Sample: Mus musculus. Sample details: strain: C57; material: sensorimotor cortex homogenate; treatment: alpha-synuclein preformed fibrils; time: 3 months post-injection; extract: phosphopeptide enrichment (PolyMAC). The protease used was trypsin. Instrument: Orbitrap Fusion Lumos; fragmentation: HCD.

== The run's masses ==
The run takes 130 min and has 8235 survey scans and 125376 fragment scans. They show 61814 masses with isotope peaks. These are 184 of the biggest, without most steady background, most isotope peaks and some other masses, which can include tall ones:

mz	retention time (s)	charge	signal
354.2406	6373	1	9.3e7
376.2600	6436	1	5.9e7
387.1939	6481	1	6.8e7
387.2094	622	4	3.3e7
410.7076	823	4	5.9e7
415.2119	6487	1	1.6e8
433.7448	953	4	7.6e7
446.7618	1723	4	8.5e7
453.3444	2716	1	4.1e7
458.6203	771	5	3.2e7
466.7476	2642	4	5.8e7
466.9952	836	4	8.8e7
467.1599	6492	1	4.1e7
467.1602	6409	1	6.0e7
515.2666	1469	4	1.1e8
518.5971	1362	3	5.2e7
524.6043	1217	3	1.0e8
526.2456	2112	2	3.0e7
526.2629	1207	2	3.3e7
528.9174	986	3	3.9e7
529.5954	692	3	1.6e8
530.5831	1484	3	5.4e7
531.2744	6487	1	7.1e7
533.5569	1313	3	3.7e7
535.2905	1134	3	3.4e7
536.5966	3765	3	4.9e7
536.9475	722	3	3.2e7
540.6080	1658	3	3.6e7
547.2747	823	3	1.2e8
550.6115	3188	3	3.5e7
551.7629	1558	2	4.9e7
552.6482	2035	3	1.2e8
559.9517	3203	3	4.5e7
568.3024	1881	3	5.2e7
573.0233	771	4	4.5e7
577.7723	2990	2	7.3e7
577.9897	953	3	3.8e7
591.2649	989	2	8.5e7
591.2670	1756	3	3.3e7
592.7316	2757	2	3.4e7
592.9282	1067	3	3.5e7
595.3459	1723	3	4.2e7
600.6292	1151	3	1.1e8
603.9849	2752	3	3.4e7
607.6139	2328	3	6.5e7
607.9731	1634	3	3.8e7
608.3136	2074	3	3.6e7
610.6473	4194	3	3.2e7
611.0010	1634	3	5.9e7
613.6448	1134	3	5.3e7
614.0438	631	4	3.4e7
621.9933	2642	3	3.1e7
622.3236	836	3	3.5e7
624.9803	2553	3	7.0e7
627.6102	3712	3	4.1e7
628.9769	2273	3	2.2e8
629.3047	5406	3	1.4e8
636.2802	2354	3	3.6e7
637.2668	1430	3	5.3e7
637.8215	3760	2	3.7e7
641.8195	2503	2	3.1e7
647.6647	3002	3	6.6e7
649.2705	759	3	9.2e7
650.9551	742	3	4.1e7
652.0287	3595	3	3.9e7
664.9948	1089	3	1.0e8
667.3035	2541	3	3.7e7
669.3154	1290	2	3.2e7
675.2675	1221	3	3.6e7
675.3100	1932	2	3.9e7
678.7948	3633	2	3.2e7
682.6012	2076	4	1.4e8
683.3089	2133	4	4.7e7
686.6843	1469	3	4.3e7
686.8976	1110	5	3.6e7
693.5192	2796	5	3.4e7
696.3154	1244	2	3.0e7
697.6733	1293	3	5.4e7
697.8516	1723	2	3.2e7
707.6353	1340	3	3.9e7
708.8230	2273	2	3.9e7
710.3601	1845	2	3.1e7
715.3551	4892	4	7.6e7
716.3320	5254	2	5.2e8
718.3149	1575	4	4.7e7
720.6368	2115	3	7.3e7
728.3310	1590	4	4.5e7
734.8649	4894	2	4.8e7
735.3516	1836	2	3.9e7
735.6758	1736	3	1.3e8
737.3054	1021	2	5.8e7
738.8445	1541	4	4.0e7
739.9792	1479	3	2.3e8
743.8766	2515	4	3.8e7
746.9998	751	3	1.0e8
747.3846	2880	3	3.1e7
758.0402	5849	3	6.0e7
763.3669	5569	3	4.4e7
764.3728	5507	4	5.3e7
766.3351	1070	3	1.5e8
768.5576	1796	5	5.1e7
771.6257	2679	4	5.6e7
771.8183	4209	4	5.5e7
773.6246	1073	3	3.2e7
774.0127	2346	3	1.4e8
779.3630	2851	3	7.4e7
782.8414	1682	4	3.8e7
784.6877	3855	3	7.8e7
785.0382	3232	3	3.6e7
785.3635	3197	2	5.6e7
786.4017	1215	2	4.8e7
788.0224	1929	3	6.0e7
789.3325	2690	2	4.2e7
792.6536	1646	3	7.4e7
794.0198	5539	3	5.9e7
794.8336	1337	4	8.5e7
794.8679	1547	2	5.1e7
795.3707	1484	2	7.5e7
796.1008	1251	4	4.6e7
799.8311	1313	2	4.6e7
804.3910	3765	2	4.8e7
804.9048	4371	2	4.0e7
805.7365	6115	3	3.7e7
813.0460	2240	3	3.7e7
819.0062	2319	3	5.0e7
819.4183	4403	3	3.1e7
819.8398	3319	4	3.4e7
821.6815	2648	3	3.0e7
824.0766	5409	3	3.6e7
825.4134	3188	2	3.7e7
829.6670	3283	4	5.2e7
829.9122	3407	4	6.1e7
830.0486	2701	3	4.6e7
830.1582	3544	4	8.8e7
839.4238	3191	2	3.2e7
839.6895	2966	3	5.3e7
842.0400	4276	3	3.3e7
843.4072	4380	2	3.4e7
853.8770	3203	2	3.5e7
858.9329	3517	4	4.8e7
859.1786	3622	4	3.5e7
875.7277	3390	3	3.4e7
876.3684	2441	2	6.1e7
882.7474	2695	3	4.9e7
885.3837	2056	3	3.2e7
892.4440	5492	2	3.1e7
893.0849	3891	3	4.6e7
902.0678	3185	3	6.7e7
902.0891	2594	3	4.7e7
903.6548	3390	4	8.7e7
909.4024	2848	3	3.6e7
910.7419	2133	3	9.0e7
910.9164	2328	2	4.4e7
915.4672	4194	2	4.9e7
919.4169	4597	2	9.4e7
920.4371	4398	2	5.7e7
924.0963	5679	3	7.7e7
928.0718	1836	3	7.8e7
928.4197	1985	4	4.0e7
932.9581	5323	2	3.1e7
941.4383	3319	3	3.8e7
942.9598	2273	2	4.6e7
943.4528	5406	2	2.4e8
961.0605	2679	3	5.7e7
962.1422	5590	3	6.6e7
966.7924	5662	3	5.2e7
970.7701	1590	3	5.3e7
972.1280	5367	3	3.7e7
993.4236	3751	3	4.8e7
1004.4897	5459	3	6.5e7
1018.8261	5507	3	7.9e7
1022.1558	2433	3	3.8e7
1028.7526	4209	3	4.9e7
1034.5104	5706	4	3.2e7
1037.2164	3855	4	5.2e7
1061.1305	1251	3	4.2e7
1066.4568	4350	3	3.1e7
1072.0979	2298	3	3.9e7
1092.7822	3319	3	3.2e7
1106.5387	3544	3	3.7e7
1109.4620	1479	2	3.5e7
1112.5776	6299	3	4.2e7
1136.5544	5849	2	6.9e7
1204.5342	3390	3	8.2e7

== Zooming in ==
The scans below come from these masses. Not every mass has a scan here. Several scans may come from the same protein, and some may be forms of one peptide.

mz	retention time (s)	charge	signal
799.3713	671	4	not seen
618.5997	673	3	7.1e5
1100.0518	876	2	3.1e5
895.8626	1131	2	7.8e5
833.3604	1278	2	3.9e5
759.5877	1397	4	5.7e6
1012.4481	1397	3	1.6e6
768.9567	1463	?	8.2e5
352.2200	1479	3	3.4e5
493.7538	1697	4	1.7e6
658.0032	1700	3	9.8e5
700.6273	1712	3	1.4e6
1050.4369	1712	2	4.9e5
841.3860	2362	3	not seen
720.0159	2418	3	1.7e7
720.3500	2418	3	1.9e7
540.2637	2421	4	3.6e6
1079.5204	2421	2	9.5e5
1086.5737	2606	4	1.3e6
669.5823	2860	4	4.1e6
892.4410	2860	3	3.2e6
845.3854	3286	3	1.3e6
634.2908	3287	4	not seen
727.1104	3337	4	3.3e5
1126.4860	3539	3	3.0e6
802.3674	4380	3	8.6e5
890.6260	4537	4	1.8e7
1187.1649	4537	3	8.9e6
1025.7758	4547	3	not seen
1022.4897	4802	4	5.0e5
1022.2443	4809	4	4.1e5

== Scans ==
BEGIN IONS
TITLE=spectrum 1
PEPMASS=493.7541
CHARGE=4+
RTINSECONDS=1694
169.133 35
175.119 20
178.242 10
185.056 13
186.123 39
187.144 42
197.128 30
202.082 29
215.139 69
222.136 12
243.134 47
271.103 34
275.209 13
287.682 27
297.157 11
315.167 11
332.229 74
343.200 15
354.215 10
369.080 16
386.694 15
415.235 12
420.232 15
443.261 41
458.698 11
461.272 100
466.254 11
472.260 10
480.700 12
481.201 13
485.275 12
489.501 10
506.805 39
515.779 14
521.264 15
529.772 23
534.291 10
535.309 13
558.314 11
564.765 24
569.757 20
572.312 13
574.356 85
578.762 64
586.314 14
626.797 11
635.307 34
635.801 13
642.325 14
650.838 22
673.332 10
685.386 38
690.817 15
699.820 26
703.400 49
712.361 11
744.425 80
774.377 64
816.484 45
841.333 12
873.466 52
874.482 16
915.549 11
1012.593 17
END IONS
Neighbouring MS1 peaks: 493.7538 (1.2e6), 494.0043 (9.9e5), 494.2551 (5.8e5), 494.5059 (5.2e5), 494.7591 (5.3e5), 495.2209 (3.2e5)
Possible peptides: {"SNS[+79.9663]PQKHTPVLELEGKK": "fairly confident"}
From: Adenylyl cyclase-associated protein 2 (Cap2, Q9CYT6)
Peak assignments: y2 at 275.21, y3 at 332.23, y4 at 461.27, y5 at 574.36, y5²⁺ at 287.68, y6 at 703.40, y7 at 816.48, y8 at 915.55, y9 at 1012.59, y9²⁺ at 506.81, y14³⁺ at 535.31, b2 at 202.08, b3 at 369.08, b8²⁺ at 480.70, b10²⁺ at 578.76, b11²⁺ at 635.31, b12²⁺ at 699.82, y4-H2O at 443.26, y4-H2O²⁺ at 222.14, y6-H2O at 685.39, y6-H2O²⁺ at 343.20, b2-NH3 at 185.06, b3-H3PO4 at 271.10, b7-H2O at 841.33, b10-H3PO4²⁺ at 529.77, b10-H2O²⁺ at 569.76, b11-H3PO4²⁺ at 586.31, b11-NH3²⁺ at 626.80, b12-H3PO4²⁺ at 650.84, b12-H2O²⁺ at 690.82, precursor-NH3⁴⁺ at 489.50, internal PV-CO at 169.13, internal GK at 186.12, internal PV at 197.13, internal LE-CO at 215.14, internal LE at 243.13, internal EGK-H2O at 297.16, internal EGK at 315.17, internal PQK at 354.22, b8²⁺ 13C at 481.20

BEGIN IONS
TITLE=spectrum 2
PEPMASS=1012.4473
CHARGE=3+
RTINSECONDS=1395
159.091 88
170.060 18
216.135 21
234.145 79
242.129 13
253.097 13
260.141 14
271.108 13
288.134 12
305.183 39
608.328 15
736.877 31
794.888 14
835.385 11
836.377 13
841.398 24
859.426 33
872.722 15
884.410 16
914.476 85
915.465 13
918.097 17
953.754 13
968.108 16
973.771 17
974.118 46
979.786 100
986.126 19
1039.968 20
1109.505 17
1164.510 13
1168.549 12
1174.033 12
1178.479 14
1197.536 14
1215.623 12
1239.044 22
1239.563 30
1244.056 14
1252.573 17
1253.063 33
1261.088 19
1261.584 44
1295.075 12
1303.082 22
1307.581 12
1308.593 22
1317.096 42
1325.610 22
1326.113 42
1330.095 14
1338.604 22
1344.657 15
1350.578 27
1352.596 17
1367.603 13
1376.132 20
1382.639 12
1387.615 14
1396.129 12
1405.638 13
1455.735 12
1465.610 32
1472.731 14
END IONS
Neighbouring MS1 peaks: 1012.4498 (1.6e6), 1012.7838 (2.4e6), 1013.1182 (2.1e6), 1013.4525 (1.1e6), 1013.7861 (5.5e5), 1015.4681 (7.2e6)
Possible peptides: {"WTEGGGHS[+79.9663]REGVDDQESLRPSNQQASK": "fairly confident"}
From: Secretogranin-1 (Chgb, P16014)
Peak assignments: y2 at 234.15, y3 at 305.18, y8 at 859.43, y11 at 1215.62, y11²⁺ at 608.33, y13 at 1472.73, y13²⁺ at 736.88, y22²⁺ at 1253.06, b2 at 288.13, y2-H2O at 216.14, y13-NH3 at 1455.74, y22-H2O²⁺ at 1244.06, y24-H3PO4²⁺ at 1261.09, y25-H3PO4²⁺ at 1325.61, y26-H3PO4²⁺ at 1376.13, b13-H3PO4 at 1350.58, b14-H3PO4 at 1465.61, b19-H3PO4²⁺ at 1039.97, b24-H3PO4²⁺ at 1317.10, b25-H3PO4²⁺ at 1352.60, b26-H3PO4²⁺ at 1396.13, a2 at 260.14, precursor-H3PO4³⁺ at 979.79, W immonium at 159.09, y24-H3PO4²⁺ 13C at 1261.58, y25-H3PO4²⁺ 13C at 1326.11

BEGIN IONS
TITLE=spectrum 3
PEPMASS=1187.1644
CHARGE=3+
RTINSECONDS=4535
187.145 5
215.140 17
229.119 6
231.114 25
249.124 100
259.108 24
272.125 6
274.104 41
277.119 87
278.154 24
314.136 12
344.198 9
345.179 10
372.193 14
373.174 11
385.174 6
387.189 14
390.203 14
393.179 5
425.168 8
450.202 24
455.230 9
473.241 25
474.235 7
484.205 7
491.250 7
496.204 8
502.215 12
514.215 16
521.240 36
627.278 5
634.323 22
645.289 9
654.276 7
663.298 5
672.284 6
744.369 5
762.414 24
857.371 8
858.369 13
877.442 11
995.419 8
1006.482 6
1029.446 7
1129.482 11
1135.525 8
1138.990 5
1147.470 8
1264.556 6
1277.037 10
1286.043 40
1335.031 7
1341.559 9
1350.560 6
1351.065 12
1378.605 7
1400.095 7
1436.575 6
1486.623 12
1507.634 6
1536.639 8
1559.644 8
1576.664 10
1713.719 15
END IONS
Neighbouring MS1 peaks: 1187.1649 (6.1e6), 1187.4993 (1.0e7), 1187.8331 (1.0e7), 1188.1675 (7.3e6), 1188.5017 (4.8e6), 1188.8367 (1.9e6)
Possible peptides: {"EFITGDVEPTDAESAWHS[+79.9663]ENEEEDKLAGDMK": "confident"}
From: Nucleosome assembly protein 1-like 4 (Nap1l4, Q78ZA7)
Peak assignments: y2 at 278.15, y3 at 393.18, y4 at 450.20, y5 at 521.24, y6 at 634.32, y7 at 762.41, y8 at 877.44, y9 at 1006.48, y10 at 1135.53, y11 at 1264.56, y12 at 1378.61, y13 at 1507.63, y23²⁺ at 1335.03, b2 at 277.12, b3 at 390.20, b4 at 491.25, b6 at 663.30, y14-H3PO4 at 1576.66, y15-H3PO4 at 1713.72, y15-H3PO4²⁺ at 857.37, y18-H3PO4²⁺ at 1029.45, y20-H3PO4²⁺ at 1129.48, y23-H3PO4²⁺ at 1286.04, y25-H3PO4²⁺ at 1400.10, y28-H3PO4²⁺ at 1536.64, b2-H2O at 259.11, b3-H2O at 372.19, b4-H2O at 473.24, b6-H2O at 645.29, b7-H2O at 744.37, b24-H3PO4²⁺ at 1350.56, a2 at 249.12, internal IT-CO at 187.15, internal IT at 215.14, internal VE at 229.12, internal GDV at 272.13, internal TGD at 274.10, internal PTD at 314.14, internal ITGD at 387.19, internal EEDK at 502.22, internal PTDAE at 514.22, b24-H3PO4²⁺ 13C at 1351.07

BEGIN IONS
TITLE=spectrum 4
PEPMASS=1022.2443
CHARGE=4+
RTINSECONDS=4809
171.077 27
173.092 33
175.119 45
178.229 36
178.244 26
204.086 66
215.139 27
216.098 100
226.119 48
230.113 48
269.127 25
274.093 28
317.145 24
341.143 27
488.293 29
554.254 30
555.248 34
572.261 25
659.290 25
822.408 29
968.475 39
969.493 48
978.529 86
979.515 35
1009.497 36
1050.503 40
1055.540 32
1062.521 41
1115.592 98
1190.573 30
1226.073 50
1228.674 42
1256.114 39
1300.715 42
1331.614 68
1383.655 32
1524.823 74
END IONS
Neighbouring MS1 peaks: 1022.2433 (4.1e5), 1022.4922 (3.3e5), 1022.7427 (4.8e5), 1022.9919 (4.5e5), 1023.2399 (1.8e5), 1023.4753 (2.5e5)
Possible peptides: {"TNTSSVTTTITQATATANTANTENS[+79.9663]PQALHNSQFLLTR": "doubtful", "TNTSSVTTTITQATATANTANT[+79.9663]ENSPQALHNSQFLLTR": "doubtful"}
From: E3 ubiquitin-protein ligase KCMF1 (Kcmf1, Q80UY2), if the peptide is right
Peak assignments for the leading candidate: y1 at 175.12, y8 at 978.53, y9 at 1115.59, y10 at 1228.67, y13 at 1524.82, b2 at 216.10, b3 at 317.15, y17-H3PO4²⁺ at 969.49, y24-NH3²⁺ at 1331.61, b6-H2O at 572.26, internal AT at 173.09, internal TI at 215.14, internal PQ at 226.12, internal TQ at 230.11

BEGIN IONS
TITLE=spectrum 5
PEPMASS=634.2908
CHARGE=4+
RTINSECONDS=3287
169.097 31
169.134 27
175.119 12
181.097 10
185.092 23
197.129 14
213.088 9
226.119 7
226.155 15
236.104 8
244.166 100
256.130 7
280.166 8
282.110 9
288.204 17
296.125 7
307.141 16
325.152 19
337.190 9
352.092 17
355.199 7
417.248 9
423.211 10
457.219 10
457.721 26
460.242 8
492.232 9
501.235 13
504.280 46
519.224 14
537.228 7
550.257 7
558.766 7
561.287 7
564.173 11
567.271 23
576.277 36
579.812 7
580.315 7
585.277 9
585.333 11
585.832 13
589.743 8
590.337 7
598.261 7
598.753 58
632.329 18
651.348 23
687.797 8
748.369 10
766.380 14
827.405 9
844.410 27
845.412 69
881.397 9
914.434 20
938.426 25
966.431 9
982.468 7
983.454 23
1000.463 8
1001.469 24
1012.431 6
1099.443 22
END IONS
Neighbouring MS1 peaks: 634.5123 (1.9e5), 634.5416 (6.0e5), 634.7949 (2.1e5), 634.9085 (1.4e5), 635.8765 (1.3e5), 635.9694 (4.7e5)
Possible peptides: {"DPTLC[+57.0215]QHKPLT[+79.9663]PQGDDFSELR": "leaning", "DPT[+79.9663]LC[+57.0215]QHKPLTPQGDDFSELR": "doubtful"}
From: Ubiquitin carboxyl-terminal hydrolase 32 (Usp32, F8VPZ3)
Peak assignments for the leading candidate: y1 at 175.12, y2 at 288.20, y3 at 417.25, y4 at 504.28, y5 at 651.35, y6 at 766.38, y7 at 881.40, y8 at 938.43, b2 at 213.09, y6-H2O at 748.37, b3-H2O at 296.13, a2 at 185.09

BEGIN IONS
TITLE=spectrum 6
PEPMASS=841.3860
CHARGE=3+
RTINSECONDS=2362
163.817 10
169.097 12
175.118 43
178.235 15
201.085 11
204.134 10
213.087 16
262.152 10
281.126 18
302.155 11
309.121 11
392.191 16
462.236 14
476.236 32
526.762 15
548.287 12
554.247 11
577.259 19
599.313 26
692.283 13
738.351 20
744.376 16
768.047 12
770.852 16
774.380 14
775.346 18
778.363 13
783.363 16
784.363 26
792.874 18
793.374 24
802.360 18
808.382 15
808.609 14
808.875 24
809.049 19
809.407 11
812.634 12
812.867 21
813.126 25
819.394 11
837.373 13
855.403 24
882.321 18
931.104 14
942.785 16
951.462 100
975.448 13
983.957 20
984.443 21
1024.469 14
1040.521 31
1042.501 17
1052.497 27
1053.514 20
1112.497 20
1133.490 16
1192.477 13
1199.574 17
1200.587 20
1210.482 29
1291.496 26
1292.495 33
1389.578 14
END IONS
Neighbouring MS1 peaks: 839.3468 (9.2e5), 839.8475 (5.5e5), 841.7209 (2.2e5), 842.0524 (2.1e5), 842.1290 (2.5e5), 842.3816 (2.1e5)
Possible peptides: {"SSPRS[+79.9663]PTNSSEIFTPAHEENVR": "doubtful", "SS[+79.9663]PRSPTNSSEIFTPAHEENVR": "doubtful", "S[+79.9663]SPRSPTNSSEIFTPAHEENVR": "doubtful"}
From: Mapk-regulated corepressor-interacting protein 1 (Mcrip1, Q3UGS4), if the peptide is right
Peak assignments for the leading candidate: y1 at 175.12, y6 at 783.36, y6²⁺ at 392.19, y8 at 951.46, y8²⁺ at 476.24, y9 at 1052.50, y9²⁺ at 526.76, y10 at 1199.57, y14²⁺ at 808.38, b6 at 692.28, b11 at 1210.48, y7-NH3 at 837.37, b11-H3PO4 at 1112.50, b11-H2O at 1192.48, y10 13C at 1200.59

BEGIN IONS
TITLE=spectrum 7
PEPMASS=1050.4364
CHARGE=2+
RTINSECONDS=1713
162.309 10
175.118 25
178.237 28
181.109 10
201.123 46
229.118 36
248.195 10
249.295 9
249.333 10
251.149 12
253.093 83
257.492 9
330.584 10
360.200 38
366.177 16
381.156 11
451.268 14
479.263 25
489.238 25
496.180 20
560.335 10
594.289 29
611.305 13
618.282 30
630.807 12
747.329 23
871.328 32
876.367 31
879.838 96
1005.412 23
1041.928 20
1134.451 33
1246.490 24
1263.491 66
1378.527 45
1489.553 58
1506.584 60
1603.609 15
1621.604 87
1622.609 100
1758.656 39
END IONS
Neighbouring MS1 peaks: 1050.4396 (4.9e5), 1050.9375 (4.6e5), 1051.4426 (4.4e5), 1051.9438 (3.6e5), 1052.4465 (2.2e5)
Possible peptides: {"DLIHDQDEEEEEEEGQR": "confident"}
From: NSFL1 cofactor p47 (Nsfl1c, Q9CZ44)
Peak assignments: y1 at 175.12, y3 at 360.20, y4 at 489.24, y5 at 618.28, y6 at 747.33, y7 at 876.37, y8 at 1005.41, y9 at 1134.45, y10 at 1263.49, y11 at 1378.53, y12 at 1506.58, y13 at 1621.60, y14 at 1758.66, y14²⁺ at 879.84, b2 at 229.12, b4 at 479.26, b5 at 594.29, y12-NH3 at 1489.55, y13-H2O at 1603.61, y14-NH3²⁺ at 871.33, a2 at 201.12, a4 at 451.27, precursor-NH3²⁺ at 1041.93, internal IH at 251.15, internal HD at 253.09, internal IHD at 366.18, internal HDQD at 496.18, y13 13C at 1622.61

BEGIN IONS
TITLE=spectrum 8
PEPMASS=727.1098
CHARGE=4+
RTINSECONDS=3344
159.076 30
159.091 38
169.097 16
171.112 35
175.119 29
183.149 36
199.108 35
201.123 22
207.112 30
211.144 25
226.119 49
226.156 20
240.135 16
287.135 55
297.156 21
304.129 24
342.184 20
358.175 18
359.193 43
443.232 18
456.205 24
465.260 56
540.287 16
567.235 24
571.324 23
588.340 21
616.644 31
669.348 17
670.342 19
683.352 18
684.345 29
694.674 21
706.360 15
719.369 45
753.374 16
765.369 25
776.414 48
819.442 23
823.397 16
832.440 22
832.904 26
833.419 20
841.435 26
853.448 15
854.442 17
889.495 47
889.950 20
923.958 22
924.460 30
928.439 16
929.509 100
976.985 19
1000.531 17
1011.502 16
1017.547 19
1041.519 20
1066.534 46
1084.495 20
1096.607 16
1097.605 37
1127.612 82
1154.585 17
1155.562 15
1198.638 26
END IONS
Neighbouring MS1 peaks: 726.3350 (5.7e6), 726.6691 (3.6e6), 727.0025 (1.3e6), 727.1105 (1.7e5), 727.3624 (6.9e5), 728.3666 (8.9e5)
Possible peptides: {"TGQAGSLSGS[+79.9663]PKPFSPQAPTPIMTKPDK": "doubtful", "TGQAGSLSGSPKPFS[+79.9663]PQAPTPIMTKPDK": "doubtful", "TGQAGSLS[+79.9663]GSPKPFSPQAPTPIMTKPDK": "doubtful", "TGQAGS[+79.9663]LSGSPKPFSPQAPTPIMTKPDK": "doubtful"}
From: Protein kinase C binding protein 1 (Zmynd8, Q80Y82)
Peak assignments for the leading candidate: y3 at 359.19, y5 at 588.34, y6 at 719.37, y8 at 929.51, y8²⁺ at 465.26, y10 at 1127.61, y11 at 1198.64, b2 at 159.08, b3 at 287.14, b4 at 358.18, internal PQA at 297.16, internal PIM at 342.18, internal TPIM at 443.23, internal PTPIM at 540.29, internal PIMTK at 571.32

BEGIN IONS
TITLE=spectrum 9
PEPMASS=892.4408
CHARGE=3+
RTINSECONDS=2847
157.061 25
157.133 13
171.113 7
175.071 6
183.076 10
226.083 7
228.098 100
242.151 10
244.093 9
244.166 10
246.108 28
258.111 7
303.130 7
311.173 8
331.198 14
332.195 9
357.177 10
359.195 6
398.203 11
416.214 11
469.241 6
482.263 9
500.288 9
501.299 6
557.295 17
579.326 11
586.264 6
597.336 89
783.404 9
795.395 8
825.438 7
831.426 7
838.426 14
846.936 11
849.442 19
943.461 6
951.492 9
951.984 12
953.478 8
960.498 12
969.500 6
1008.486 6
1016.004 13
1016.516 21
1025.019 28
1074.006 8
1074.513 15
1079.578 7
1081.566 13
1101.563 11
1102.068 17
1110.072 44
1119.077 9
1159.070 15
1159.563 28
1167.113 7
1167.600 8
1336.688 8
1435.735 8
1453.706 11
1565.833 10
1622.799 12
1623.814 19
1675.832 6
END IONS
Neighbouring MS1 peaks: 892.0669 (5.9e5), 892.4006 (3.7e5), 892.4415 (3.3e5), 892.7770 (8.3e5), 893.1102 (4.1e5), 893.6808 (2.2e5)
Possible peptides: {"SSAIGIENIQEVQEKRES[+79.9663]PPAGQK": "confident"}
From: Rap1 GTPase-activating protein 1 (Rap1gap, A2ALS5)
Peak assignments: y3 at 332.20, y5 at 500.29, y6 at 597.34, y18²⁺ at 1074.01, y20²⁺ at 1159.07, b2 at 175.07, b3 at 246.11, b4 at 359.20, b5 at 416.21, y8-H3PO4 at 795.40, y9-H3PO4 at 951.49, y10-H3PO4 at 1079.58, y10-H2O at 1159.56, y12-H3PO4 at 1336.69, y15-H3PO4²⁺ at 846.94, y16-H2O²⁺ at 943.46, y17-H3PO4²⁺ at 960.50, y18-H3PO4²⁺ at 1025.02, y19-H3PO4²⁺ at 1081.57, y20-H3PO4²⁺ at 1110.07, b2-H2O at 157.06, b3-H2O at 228.10, b5-H2O at 398.20, a4 at 331.20, internal IG at 171.11, internal EN-H2O at 226.08, internal IQ at 242.15, internal EN at 244.09, internal QE at 258.11, internal IEN at 357.18, y18²⁺ 13C at 1074.51

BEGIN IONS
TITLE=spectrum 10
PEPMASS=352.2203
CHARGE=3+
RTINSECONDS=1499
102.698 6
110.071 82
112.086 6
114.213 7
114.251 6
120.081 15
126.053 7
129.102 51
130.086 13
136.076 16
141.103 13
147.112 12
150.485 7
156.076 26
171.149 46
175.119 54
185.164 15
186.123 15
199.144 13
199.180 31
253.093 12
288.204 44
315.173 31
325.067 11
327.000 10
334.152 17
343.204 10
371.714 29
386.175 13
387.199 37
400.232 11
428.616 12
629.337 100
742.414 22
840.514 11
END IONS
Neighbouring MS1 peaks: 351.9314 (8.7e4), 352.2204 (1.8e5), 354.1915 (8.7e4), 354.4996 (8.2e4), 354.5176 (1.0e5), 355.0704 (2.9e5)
Possible peptides: unidentified

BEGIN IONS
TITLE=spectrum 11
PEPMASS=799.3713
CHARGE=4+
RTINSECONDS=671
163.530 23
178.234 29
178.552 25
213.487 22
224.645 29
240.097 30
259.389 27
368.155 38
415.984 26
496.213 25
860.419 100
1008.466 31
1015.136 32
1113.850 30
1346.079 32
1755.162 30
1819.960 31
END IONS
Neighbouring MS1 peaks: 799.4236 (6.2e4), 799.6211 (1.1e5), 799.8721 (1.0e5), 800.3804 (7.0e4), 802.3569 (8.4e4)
Possible peptides: {"[-17.0265]-QQQQQQQQQQSQQQSQQQQPQSSQGTR": "tentative"}
From: Protein kinase C binding protein 1 (Zmynd8, Q80Y82), if the peptide is right
Peak assignments: y8 at 860.42, b2 at 240.10, b3 at 368.16, b4 at 496.21

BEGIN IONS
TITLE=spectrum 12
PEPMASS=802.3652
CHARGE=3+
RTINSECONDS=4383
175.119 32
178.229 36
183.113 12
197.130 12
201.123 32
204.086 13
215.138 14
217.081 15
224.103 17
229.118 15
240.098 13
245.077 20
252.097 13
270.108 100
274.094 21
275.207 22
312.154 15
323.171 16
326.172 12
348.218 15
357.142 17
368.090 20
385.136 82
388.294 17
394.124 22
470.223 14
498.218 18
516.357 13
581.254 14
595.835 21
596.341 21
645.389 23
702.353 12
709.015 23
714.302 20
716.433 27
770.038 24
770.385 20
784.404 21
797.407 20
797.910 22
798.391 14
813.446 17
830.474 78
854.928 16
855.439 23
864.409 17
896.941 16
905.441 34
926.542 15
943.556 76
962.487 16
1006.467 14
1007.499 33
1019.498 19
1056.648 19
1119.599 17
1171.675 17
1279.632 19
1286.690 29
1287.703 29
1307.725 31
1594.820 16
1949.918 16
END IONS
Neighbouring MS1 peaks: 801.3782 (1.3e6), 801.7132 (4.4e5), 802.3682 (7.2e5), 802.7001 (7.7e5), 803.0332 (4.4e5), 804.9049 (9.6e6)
Possible peptides: {"S[+79.9663]AEDLTDGSYDDILNAEQLKK": "confident"}
From: Armadillo repeat-containing protein 10 (Armc10, Q9D0L7)
Peak assignments: y2 at 275.21, y3 at 388.29, y4 at 516.36, y5 at 645.39, y6 at 716.43, y7 at 830.47, y8 at 943.56, y9 at 1056.65, y10 at 1171.68, y11 at 1286.69, y14²⁺ at 797.41, y15²⁺ at 854.93, y16²⁺ at 905.44, y18²⁺ at 1019.50, b3 at 368.09, y7-NH3 at 813.45, y8-NH3 at 926.54, y16-NH3²⁺ at 896.94, b3-H3PO4 at 270.11, b4-H3PO4 at 385.14, b5-H3PO4 at 498.22, b7-H3PO4 at 714.30, internal LT-H2O at 197.13, internal DL-CO at 201.12, internal LT at 215.14, internal TD at 217.08, internal DL at 229.12, internal ED at 245.08, internal YDD at 394.12, y14²⁺ 13C at 797.91, y11 13C at 1287.70

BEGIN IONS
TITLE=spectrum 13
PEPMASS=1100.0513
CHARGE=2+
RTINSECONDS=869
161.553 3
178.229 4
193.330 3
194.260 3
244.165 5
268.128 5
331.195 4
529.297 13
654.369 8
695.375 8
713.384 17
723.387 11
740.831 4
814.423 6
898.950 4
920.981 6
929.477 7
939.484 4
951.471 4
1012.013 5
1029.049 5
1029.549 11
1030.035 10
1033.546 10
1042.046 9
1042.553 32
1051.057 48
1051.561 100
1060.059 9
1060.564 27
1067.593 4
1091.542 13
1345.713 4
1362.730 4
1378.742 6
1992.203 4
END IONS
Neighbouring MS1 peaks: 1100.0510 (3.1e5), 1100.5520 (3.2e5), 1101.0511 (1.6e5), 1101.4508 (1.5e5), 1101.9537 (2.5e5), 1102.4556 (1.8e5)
Possible peptides: {"AQGQIRS[+79.9663]PTKTHTPSPTSPK": "tentative", "AQGQIRSPTKT[+79.9663]HTPSPTSPK": "doubtful"}
From: Adenylyl cyclase-associated protein 2 (Cap2, Q9CYT6)
Peak assignments for the leading candidate: y2 at 244.17, y3 at 331.20, y5 at 529.30, y7 at 713.38, y8 at 814.42, y9 at 951.47, y13 at 1378.74, b6 at 654.37, y7-H2O at 695.38, y16-H2O²⁺ at 898.95, b7-H3PO4 at 723.39, b18-H3PO4²⁺ at 929.48, precursor-H3PO4²⁺ at 1051.06, precursor-NH3²⁺ at 1091.54, precursor-H3PO4²⁺ 13C at 1051.56

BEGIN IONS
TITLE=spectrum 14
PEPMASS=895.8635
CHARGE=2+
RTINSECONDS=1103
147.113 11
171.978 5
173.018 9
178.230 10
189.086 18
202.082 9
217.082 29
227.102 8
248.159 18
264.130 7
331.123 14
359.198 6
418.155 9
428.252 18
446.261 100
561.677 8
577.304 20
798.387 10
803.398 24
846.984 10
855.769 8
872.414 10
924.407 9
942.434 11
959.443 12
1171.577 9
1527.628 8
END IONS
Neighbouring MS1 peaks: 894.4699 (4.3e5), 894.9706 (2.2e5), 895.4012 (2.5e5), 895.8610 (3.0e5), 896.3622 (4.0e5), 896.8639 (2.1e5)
Possible peptides: {"SENSSTQSS[+79.9663]PEMPTTK": "fairly confident"}
From: Rap1 GTPase-activating protein 1 (Rap1gap, A2ALS5)
Peak assignments: y1 at 147.11, y2 at 248.16, y4 at 446.26, y5 at 577.30, y7 at 803.40, b2 at 217.08, b3 at 331.12, b4 at 418.16, y4-H2O at 428.25, y8-H3PO4 at 872.41, y9-H3PO4 at 959.44, a2 at 189.09, internal NS at 202.08, internal PE at 227.10

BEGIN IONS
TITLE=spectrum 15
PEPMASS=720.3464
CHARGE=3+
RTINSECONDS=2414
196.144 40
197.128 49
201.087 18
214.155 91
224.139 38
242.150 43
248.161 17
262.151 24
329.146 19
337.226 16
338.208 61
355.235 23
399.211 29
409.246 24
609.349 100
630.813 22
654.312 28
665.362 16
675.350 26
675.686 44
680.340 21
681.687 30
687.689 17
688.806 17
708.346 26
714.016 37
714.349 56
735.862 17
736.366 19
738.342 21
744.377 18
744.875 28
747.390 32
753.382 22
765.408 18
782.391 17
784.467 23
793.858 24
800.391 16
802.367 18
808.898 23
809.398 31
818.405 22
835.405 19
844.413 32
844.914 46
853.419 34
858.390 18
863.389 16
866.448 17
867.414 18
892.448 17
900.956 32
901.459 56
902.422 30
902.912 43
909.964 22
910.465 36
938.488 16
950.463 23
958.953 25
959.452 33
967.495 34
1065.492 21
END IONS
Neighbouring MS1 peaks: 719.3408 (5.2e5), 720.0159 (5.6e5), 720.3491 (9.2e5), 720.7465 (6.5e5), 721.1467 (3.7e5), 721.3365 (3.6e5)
Possible peptides: {"QLLAEQVSSHTTSS[+79.9663]PLHSR at M+1": "fairly confident", "QLLAEQVSSHTTS[+79.9663]SPLHSR at M+1": "doubtful"}
From: Syntaxin-16 (Stx16, Q8BVI5)
Peak assignments for the leading candidate: y2 at 262.15, y3 at 399.21, y5 at 609.35, y7 at 863.39, y9 at 1065.49, y12²⁺ at 688.81, y13²⁺ at 738.34, y14²⁺ at 802.37, y16²⁺ at 902.42, y17²⁺ at 958.95, b2 at 242.15, b3 at 355.24, y8-H3PO4 at 866.45, y9-H3PO4 at 967.50, y14-H3PO4²⁺ at 753.38, y14-NH3²⁺ at 793.86, y15-NH3²⁺ at 858.39, y16-H3PO4²⁺ at 853.42, y17-H3PO4²⁺ at 909.96, b2-H2O at 224.14, b3-H2O at 337.23, b3-NH3 at 338.21, b4-NH3 at 409.25, b6-H2O at 665.36, b7-NH3 at 765.41, b9-H2O at 938.49, a2 at 214.16, precursor-H2O³⁺ at 714.02, precursor-NH3³⁺ at 714.35, internal AE at 201.09, internal AEQ at 329.15, y17-H3PO4²⁺ 13C at 910.47, y17²⁺ 13C at 959.45

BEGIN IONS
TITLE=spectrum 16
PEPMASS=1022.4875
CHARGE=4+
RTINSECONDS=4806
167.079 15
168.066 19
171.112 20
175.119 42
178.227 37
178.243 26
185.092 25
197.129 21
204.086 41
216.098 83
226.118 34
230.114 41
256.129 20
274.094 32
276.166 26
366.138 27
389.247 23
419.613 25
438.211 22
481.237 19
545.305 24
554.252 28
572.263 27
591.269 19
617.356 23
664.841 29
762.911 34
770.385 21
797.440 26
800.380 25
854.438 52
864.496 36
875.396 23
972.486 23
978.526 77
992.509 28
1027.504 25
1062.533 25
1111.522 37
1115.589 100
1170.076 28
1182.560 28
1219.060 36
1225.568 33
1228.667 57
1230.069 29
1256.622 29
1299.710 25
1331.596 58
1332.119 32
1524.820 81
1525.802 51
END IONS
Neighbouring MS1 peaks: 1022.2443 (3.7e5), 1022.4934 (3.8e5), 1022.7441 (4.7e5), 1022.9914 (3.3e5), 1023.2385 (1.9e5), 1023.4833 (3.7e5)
Possible peptides: {"TNTSSVTTTITQATATANTANTENS[+79.9663]PQALHNSQFLLTR at M+1": "doubtful", "TNT[+79.9663]SSVTTTITQATATAN[+0.9840]TANTENSPQALHNSQFLLTR": "doubtful", "TNTS[+79.9663]SVTTTITQATATANTANTENSPQALHNSQFLLTR at M+1": "doubtful", "TNT[+79.9663]SSVTTTITQATATANTAN[+0.9840]TENSPQALHNSQFLLTR": "doubtful"}
From: E3 ubiquitin-protein ligase KCMF1 (Kcmf1, Q80UY2), if the peptide is right
Peak assignments for the leading candidate: y1 at 175.12, y2 at 276.17, y3 at 389.25, y7 at 864.50, y8 at 978.53, y9 at 1115.59, y10 at 1228.67, y11 at 1299.71, y13 at 1524.82, y13²⁺ at 762.91, y28³⁺ at 1027.50, b2 at 216.10, y14-H3PO4²⁺ at 797.44, y15-H3PO4²⁺ at 854.44, y24-NH3²⁺ at 1331.60, b6-H2O at 572.26, b9-H2O at 875.40, internal PQ at 226.12, internal TQ at 230.11

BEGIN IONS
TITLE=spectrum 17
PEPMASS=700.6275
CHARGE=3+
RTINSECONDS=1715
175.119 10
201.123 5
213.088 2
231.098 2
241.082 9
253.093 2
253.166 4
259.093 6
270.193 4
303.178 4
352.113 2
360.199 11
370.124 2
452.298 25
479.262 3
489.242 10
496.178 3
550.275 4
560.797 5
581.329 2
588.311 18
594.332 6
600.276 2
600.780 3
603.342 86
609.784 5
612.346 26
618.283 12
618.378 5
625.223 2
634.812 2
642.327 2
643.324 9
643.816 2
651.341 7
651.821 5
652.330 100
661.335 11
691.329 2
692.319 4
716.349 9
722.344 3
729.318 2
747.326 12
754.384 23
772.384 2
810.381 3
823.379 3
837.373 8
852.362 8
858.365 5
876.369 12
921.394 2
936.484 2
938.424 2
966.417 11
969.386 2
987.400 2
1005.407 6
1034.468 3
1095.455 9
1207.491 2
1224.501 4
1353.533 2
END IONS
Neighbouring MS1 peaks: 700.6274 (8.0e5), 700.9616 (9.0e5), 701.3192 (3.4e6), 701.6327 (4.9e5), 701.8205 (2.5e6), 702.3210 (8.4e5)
The same neutral mass as scan 7, at another charge and at about the same time. Recurring here: scan 7's b4, y1, y3, y4, y5, y6, y7 and y8.
Possible peptides: {"DLIHDQDEEEEEEEGQR": "confident"}
From: NSFL1 cofactor p47 (Nsfl1c, Q9CZ44)
Peak assignments: y1 at 175.12, y2 at 303.18, y3 at 360.20, y4 at 489.24, y5 at 618.28, y6 at 747.33, y7 at 876.37, y8 at 1005.41, b4 at 479.26, b6 at 722.34, b7 at 837.37, b8 at 966.42, b9 at 1095.46, b10 at 1224.50, b11 at 1353.53, y5-H2O at 600.28, y6-H2O at 729.32, y7-H2O at 858.37, y8-H2O at 987.40, a2 at 201.12, a8 at 938.42, internal HDQD at 496.18

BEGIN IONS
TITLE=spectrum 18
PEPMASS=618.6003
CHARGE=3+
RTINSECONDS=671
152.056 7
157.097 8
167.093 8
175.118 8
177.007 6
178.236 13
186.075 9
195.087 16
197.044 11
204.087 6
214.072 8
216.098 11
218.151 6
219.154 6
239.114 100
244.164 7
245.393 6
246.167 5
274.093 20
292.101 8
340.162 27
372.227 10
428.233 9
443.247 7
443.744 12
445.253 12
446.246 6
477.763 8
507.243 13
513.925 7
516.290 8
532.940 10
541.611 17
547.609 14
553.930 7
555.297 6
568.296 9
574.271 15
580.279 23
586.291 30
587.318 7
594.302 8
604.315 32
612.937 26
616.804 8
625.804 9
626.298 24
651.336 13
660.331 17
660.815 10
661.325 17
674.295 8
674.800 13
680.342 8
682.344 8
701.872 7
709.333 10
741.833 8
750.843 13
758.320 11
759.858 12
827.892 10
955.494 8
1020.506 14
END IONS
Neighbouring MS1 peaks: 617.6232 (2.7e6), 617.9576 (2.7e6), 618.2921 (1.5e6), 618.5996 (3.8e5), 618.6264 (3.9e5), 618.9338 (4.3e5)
Possible peptides: {"THTPS[+79.9663]PTS[+79.9663]PKSNSPQK": "leaning", "THTPSPT[+79.9663]S[+79.9663]PKSNSPQK": "doubtful"}
From: Adenylyl cyclase-associated protein 2 (Cap2, Q9CYT6)
Peak assignments for the leading candidate: y3 at 372.23, y6 at 660.33, y8²⁺ at 443.25, y11²⁺ at 625.80, b2 at 239.11, b3 at 340.16, y5-H2O at 555.30, y9-H3PO4²⁺ at 477.76, y15-H3PO4²⁺ at 827.89, precursor-NH3³⁺ at 612.94

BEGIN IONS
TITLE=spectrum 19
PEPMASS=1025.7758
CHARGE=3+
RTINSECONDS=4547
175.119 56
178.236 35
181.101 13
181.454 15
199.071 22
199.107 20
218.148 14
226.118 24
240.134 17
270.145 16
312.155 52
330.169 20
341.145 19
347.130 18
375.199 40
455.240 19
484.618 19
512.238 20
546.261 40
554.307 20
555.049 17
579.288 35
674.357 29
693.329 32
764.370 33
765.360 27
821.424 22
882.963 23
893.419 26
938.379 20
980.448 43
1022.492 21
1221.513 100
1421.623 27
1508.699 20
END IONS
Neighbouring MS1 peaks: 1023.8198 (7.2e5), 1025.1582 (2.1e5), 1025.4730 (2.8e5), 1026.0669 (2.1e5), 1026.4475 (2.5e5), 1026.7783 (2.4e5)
Possible peptides: {"ESLAQGPDAATADELSSLGS[+79.9663]DSEANGFAER": "fairly confident"}
From: TBC1 domain family member 10A (Tbc1d10a, P58802)
Peak assignments: y1 at 175.12, y3 at 375.20, y5 at 579.29, y6 at 693.33, y7 at 764.37, y8 at 893.42, y9 at 980.45, b3 at 330.17, y12-H3PO4 at 1221.51, y14-H3PO4 at 1421.62, b2-H2O at 199.07, b3-H2O at 312.16, b5-NH3 at 512.24, internal GPDA at 341.15

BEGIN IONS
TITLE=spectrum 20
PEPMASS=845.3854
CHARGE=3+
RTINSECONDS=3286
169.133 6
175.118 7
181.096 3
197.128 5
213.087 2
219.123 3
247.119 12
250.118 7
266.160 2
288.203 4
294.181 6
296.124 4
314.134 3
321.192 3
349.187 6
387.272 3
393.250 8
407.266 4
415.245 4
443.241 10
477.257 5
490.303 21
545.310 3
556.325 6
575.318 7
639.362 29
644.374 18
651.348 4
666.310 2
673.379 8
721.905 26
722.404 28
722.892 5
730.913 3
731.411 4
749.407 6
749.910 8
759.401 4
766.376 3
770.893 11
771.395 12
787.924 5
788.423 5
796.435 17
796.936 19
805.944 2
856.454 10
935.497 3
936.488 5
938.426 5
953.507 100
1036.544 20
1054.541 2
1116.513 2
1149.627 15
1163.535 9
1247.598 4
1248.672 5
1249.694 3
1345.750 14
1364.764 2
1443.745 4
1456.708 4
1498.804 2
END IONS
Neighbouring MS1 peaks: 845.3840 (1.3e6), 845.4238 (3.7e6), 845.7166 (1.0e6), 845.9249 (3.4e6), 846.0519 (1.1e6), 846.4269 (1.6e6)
Possible peptides: {"DPTLC[+57.0215]QHKPLT[+79.9663]PQGDDFSELR": "fairly confident"}
From: Ubiquitin carboxyl-terminal hydrolase 32 (Usp32, F8VPZ3)
Peak assignments: y1 at 175.12, y2 at 288.20, y5 at 651.35, y6 at 766.38, y8 at 938.43, y10 at 1163.54, b2 at 213.09, b3 at 314.13, y13-H3PO4 at 1456.71, b3-H2O at 296.12

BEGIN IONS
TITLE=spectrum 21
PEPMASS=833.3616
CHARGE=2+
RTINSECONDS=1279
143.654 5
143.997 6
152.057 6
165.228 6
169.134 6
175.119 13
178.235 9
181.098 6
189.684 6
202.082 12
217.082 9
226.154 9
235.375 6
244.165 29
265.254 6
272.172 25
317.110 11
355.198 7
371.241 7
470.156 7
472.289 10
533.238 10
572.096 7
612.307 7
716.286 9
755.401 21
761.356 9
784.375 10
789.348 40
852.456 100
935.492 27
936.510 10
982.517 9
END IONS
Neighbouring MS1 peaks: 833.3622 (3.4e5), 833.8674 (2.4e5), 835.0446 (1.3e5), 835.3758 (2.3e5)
Possible peptides: {"SNDTSQT[+79.9663]PPGETVPR": "fairly confident"}
From: Calpastatin (Cast, P51125)
Peak assignments: y1 at 175.12, y2 at 272.17, y3 at 371.24, y4 at 472.29, y7 at 755.40, y8 at 852.46, b2 at 202.08, b3 at 317.11, y9-H3PO4 at 935.49, b7-H3PO4 at 716.29, precursor-H3PO4²⁺ at 784.38, internal DT at 217.08

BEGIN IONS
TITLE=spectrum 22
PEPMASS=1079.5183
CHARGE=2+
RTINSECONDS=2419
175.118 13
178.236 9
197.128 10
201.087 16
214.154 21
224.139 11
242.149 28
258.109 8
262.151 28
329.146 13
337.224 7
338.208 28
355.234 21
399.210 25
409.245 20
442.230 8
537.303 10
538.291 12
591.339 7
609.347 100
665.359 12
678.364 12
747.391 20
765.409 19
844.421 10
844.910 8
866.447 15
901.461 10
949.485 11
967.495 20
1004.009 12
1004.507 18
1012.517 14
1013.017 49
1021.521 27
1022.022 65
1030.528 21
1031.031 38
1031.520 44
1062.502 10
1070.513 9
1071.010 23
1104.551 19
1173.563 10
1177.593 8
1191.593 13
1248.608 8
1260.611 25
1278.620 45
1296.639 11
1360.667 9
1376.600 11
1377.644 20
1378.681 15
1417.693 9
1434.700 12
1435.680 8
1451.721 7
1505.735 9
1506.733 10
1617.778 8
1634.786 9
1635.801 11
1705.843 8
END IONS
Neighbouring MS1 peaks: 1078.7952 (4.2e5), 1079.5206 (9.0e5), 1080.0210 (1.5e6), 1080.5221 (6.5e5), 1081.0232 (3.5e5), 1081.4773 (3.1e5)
Possible peptides: {"QLLAEQVSSHTTSS[+79.9663]PLHSR": "confident"}
From: Syntaxin-16 (Stx16, Q8BVI5)
Peak assignments: y1 at 175.12, y2 at 262.15, y3 at 399.21, y5 at 609.35, y12 at 1376.60, b2 at 242.15, b3 at 355.23, y5-H2O at 591.34, y6-H3PO4 at 678.36, y8-H3PO4 at 866.45, y9-H3PO4 at 967.50, y10-H3PO4 at 1104.55, y11-H3PO4 at 1191.59, y14-H3PO4 at 1505.74, y15-H3PO4 at 1634.79, b2-H2O at 224.14, b3-H2O at 337.22, b3-NH3 at 338.21, b4-NH3 at 409.25, b5-H2O at 537.30, b5-NH3 at 538.29, b6-H2O at 665.36, b7-NH3 at 765.41, b11-NH3 at 1177.59, b12-NH3 at 1278.62, b14-H3PO4 at 1451.72, a2 at 214.15, precursor-H3PO4²⁺ at 1030.53, precursor-H2O²⁺ at 1070.51, precursor-NH3²⁺ at 1071.01, internal AE at 201.09, internal EQ at 258.11, internal AEQ at 329.15, internal LAEQ at 442.23, precursor-H3PO4²⁺ 13C at 1031.03, y14-H3PO4 13C at 1506.73, y15-H3PO4 13C at 1635.80

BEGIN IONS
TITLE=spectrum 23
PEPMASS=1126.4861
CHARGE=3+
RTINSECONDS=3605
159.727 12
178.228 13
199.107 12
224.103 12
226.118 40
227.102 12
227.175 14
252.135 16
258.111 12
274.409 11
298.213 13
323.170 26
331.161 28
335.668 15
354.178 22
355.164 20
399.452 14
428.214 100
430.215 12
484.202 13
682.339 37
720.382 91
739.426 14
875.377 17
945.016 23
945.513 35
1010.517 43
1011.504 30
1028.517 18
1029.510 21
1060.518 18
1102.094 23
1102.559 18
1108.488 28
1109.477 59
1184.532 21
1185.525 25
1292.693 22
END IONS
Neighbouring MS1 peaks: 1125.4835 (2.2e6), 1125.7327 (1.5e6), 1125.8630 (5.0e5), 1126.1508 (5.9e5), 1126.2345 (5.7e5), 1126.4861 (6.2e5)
Possible peptides: unidentified

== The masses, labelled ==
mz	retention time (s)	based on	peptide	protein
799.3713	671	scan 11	[-17.0265]-QQQQQQQQQQSQQQSQQQQPQSSQGTR (uncertain)	Zmynd8, if the peptide is right
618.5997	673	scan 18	THTPS[+79.9663]PTS[+79.9663]PKSNSPQK (site uncertain)	Cap2
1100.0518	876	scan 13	AQGQIRS[+79.9663]PTKTHTPSPTSPK (site uncertain)	Cap2
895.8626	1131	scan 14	SENSSTQSS[+79.9663]PEMPTTK	Rap1gap
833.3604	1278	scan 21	SNDTSQT[+79.9663]PPGETVPR	Cast
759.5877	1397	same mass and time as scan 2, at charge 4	WTEGGGHS[+79.9663]REGVDDQESLRPSNQQASK	Chgb
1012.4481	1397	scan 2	WTEGGGHS[+79.9663]REGVDDQESLRPSNQQASK	Chgb
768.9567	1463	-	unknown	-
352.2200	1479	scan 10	unknown	-
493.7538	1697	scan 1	SNS[+79.9663]PQKHTPVLELEGKK	Cap2
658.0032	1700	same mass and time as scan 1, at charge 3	SNS[+79.9663]PQKHTPVLELEGKK	Cap2
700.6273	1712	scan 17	DLIHDQDEEEEEEEGQR	Nsfl1c
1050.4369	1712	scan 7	DLIHDQDEEEEEEEGQR	Nsfl1c
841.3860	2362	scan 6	SSPRS[+79.9663]PTNSSEIFTPAHEENVR (only a guess)	Mcrip1, if the peptide is right
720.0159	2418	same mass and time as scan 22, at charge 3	QLLAEQVSSHTTSS[+79.9663]PLHSR	Stx16
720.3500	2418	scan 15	QLLAEQVSSHTTSS[+79.9663]PLHSR at M+1 (site uncertain)	Stx16
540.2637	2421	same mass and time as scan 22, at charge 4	QLLAEQVSSHTTSS[+79.9663]PLHSR	Stx16
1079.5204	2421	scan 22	QLLAEQVSSHTTSS[+79.9663]PLHSR	Stx16
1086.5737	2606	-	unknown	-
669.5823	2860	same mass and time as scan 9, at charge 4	SSAIGIENIQEVQEKRES[+79.9663]PPAGQK	Rap1gap
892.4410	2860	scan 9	SSAIGIENIQEVQEKRES[+79.9663]PPAGQK	Rap1gap
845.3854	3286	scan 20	DPTLC[+57.0215]QHKPLT[+79.9663]PQGDDFSELR	Usp32
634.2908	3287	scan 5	DPTLC[+57.0215]QHKPLT[+79.9663]PQGDDFSELR (site uncertain)	Usp32
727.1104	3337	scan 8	TGQAGSLSGS[+79.9663]PKPFSPQAPTPIMTKPDK (site uncertain)	Zmynd8
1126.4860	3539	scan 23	unknown	-
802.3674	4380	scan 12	S[+79.9663]AEDLTDGSYDDILNAEQLKK	Armc10
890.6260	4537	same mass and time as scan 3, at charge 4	EFITGDVEPTDAESAWHS[+79.9663]ENEEEDKLAGDMK	Nap1l4
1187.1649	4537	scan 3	EFITGDVEPTDAESAWHS[+79.9663]ENEEEDKLAGDMK	Nap1l4
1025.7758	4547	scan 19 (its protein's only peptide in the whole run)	ESLAQGPDAATADELSSLGS[+79.9663]DSEANGFAER	Tbc1d10a (rests on one peptide)
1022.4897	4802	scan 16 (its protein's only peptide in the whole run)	TNTSSVTTTITQATATANTANTENS[+79.9663]PQALHNSQFLLTR at M+1 (only a guess)	Kcmf1, if the peptide is right (rests on one peptide)
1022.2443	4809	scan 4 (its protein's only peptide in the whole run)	TNTSSVTTTITQATATANTANTENS[+79.9663]PQALHNSQFLLTR (only a guess)	Kcmf1, if the peptide is right (rests on one peptide)

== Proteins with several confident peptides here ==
- Scans 1, 13 and 18: 3 peptides of Adenylyl cyclase-associated protein 2 (Cap2, Q9CYT6). These scans cover residues 294-330 of its 476 residues.
- Scans 9 and 14: 2 peptides of Rap1 GTPase-activating protein 1 (Rap1gap, A2ALS5). These scans cover residues 498-521 and 534-549 of its 663 residues.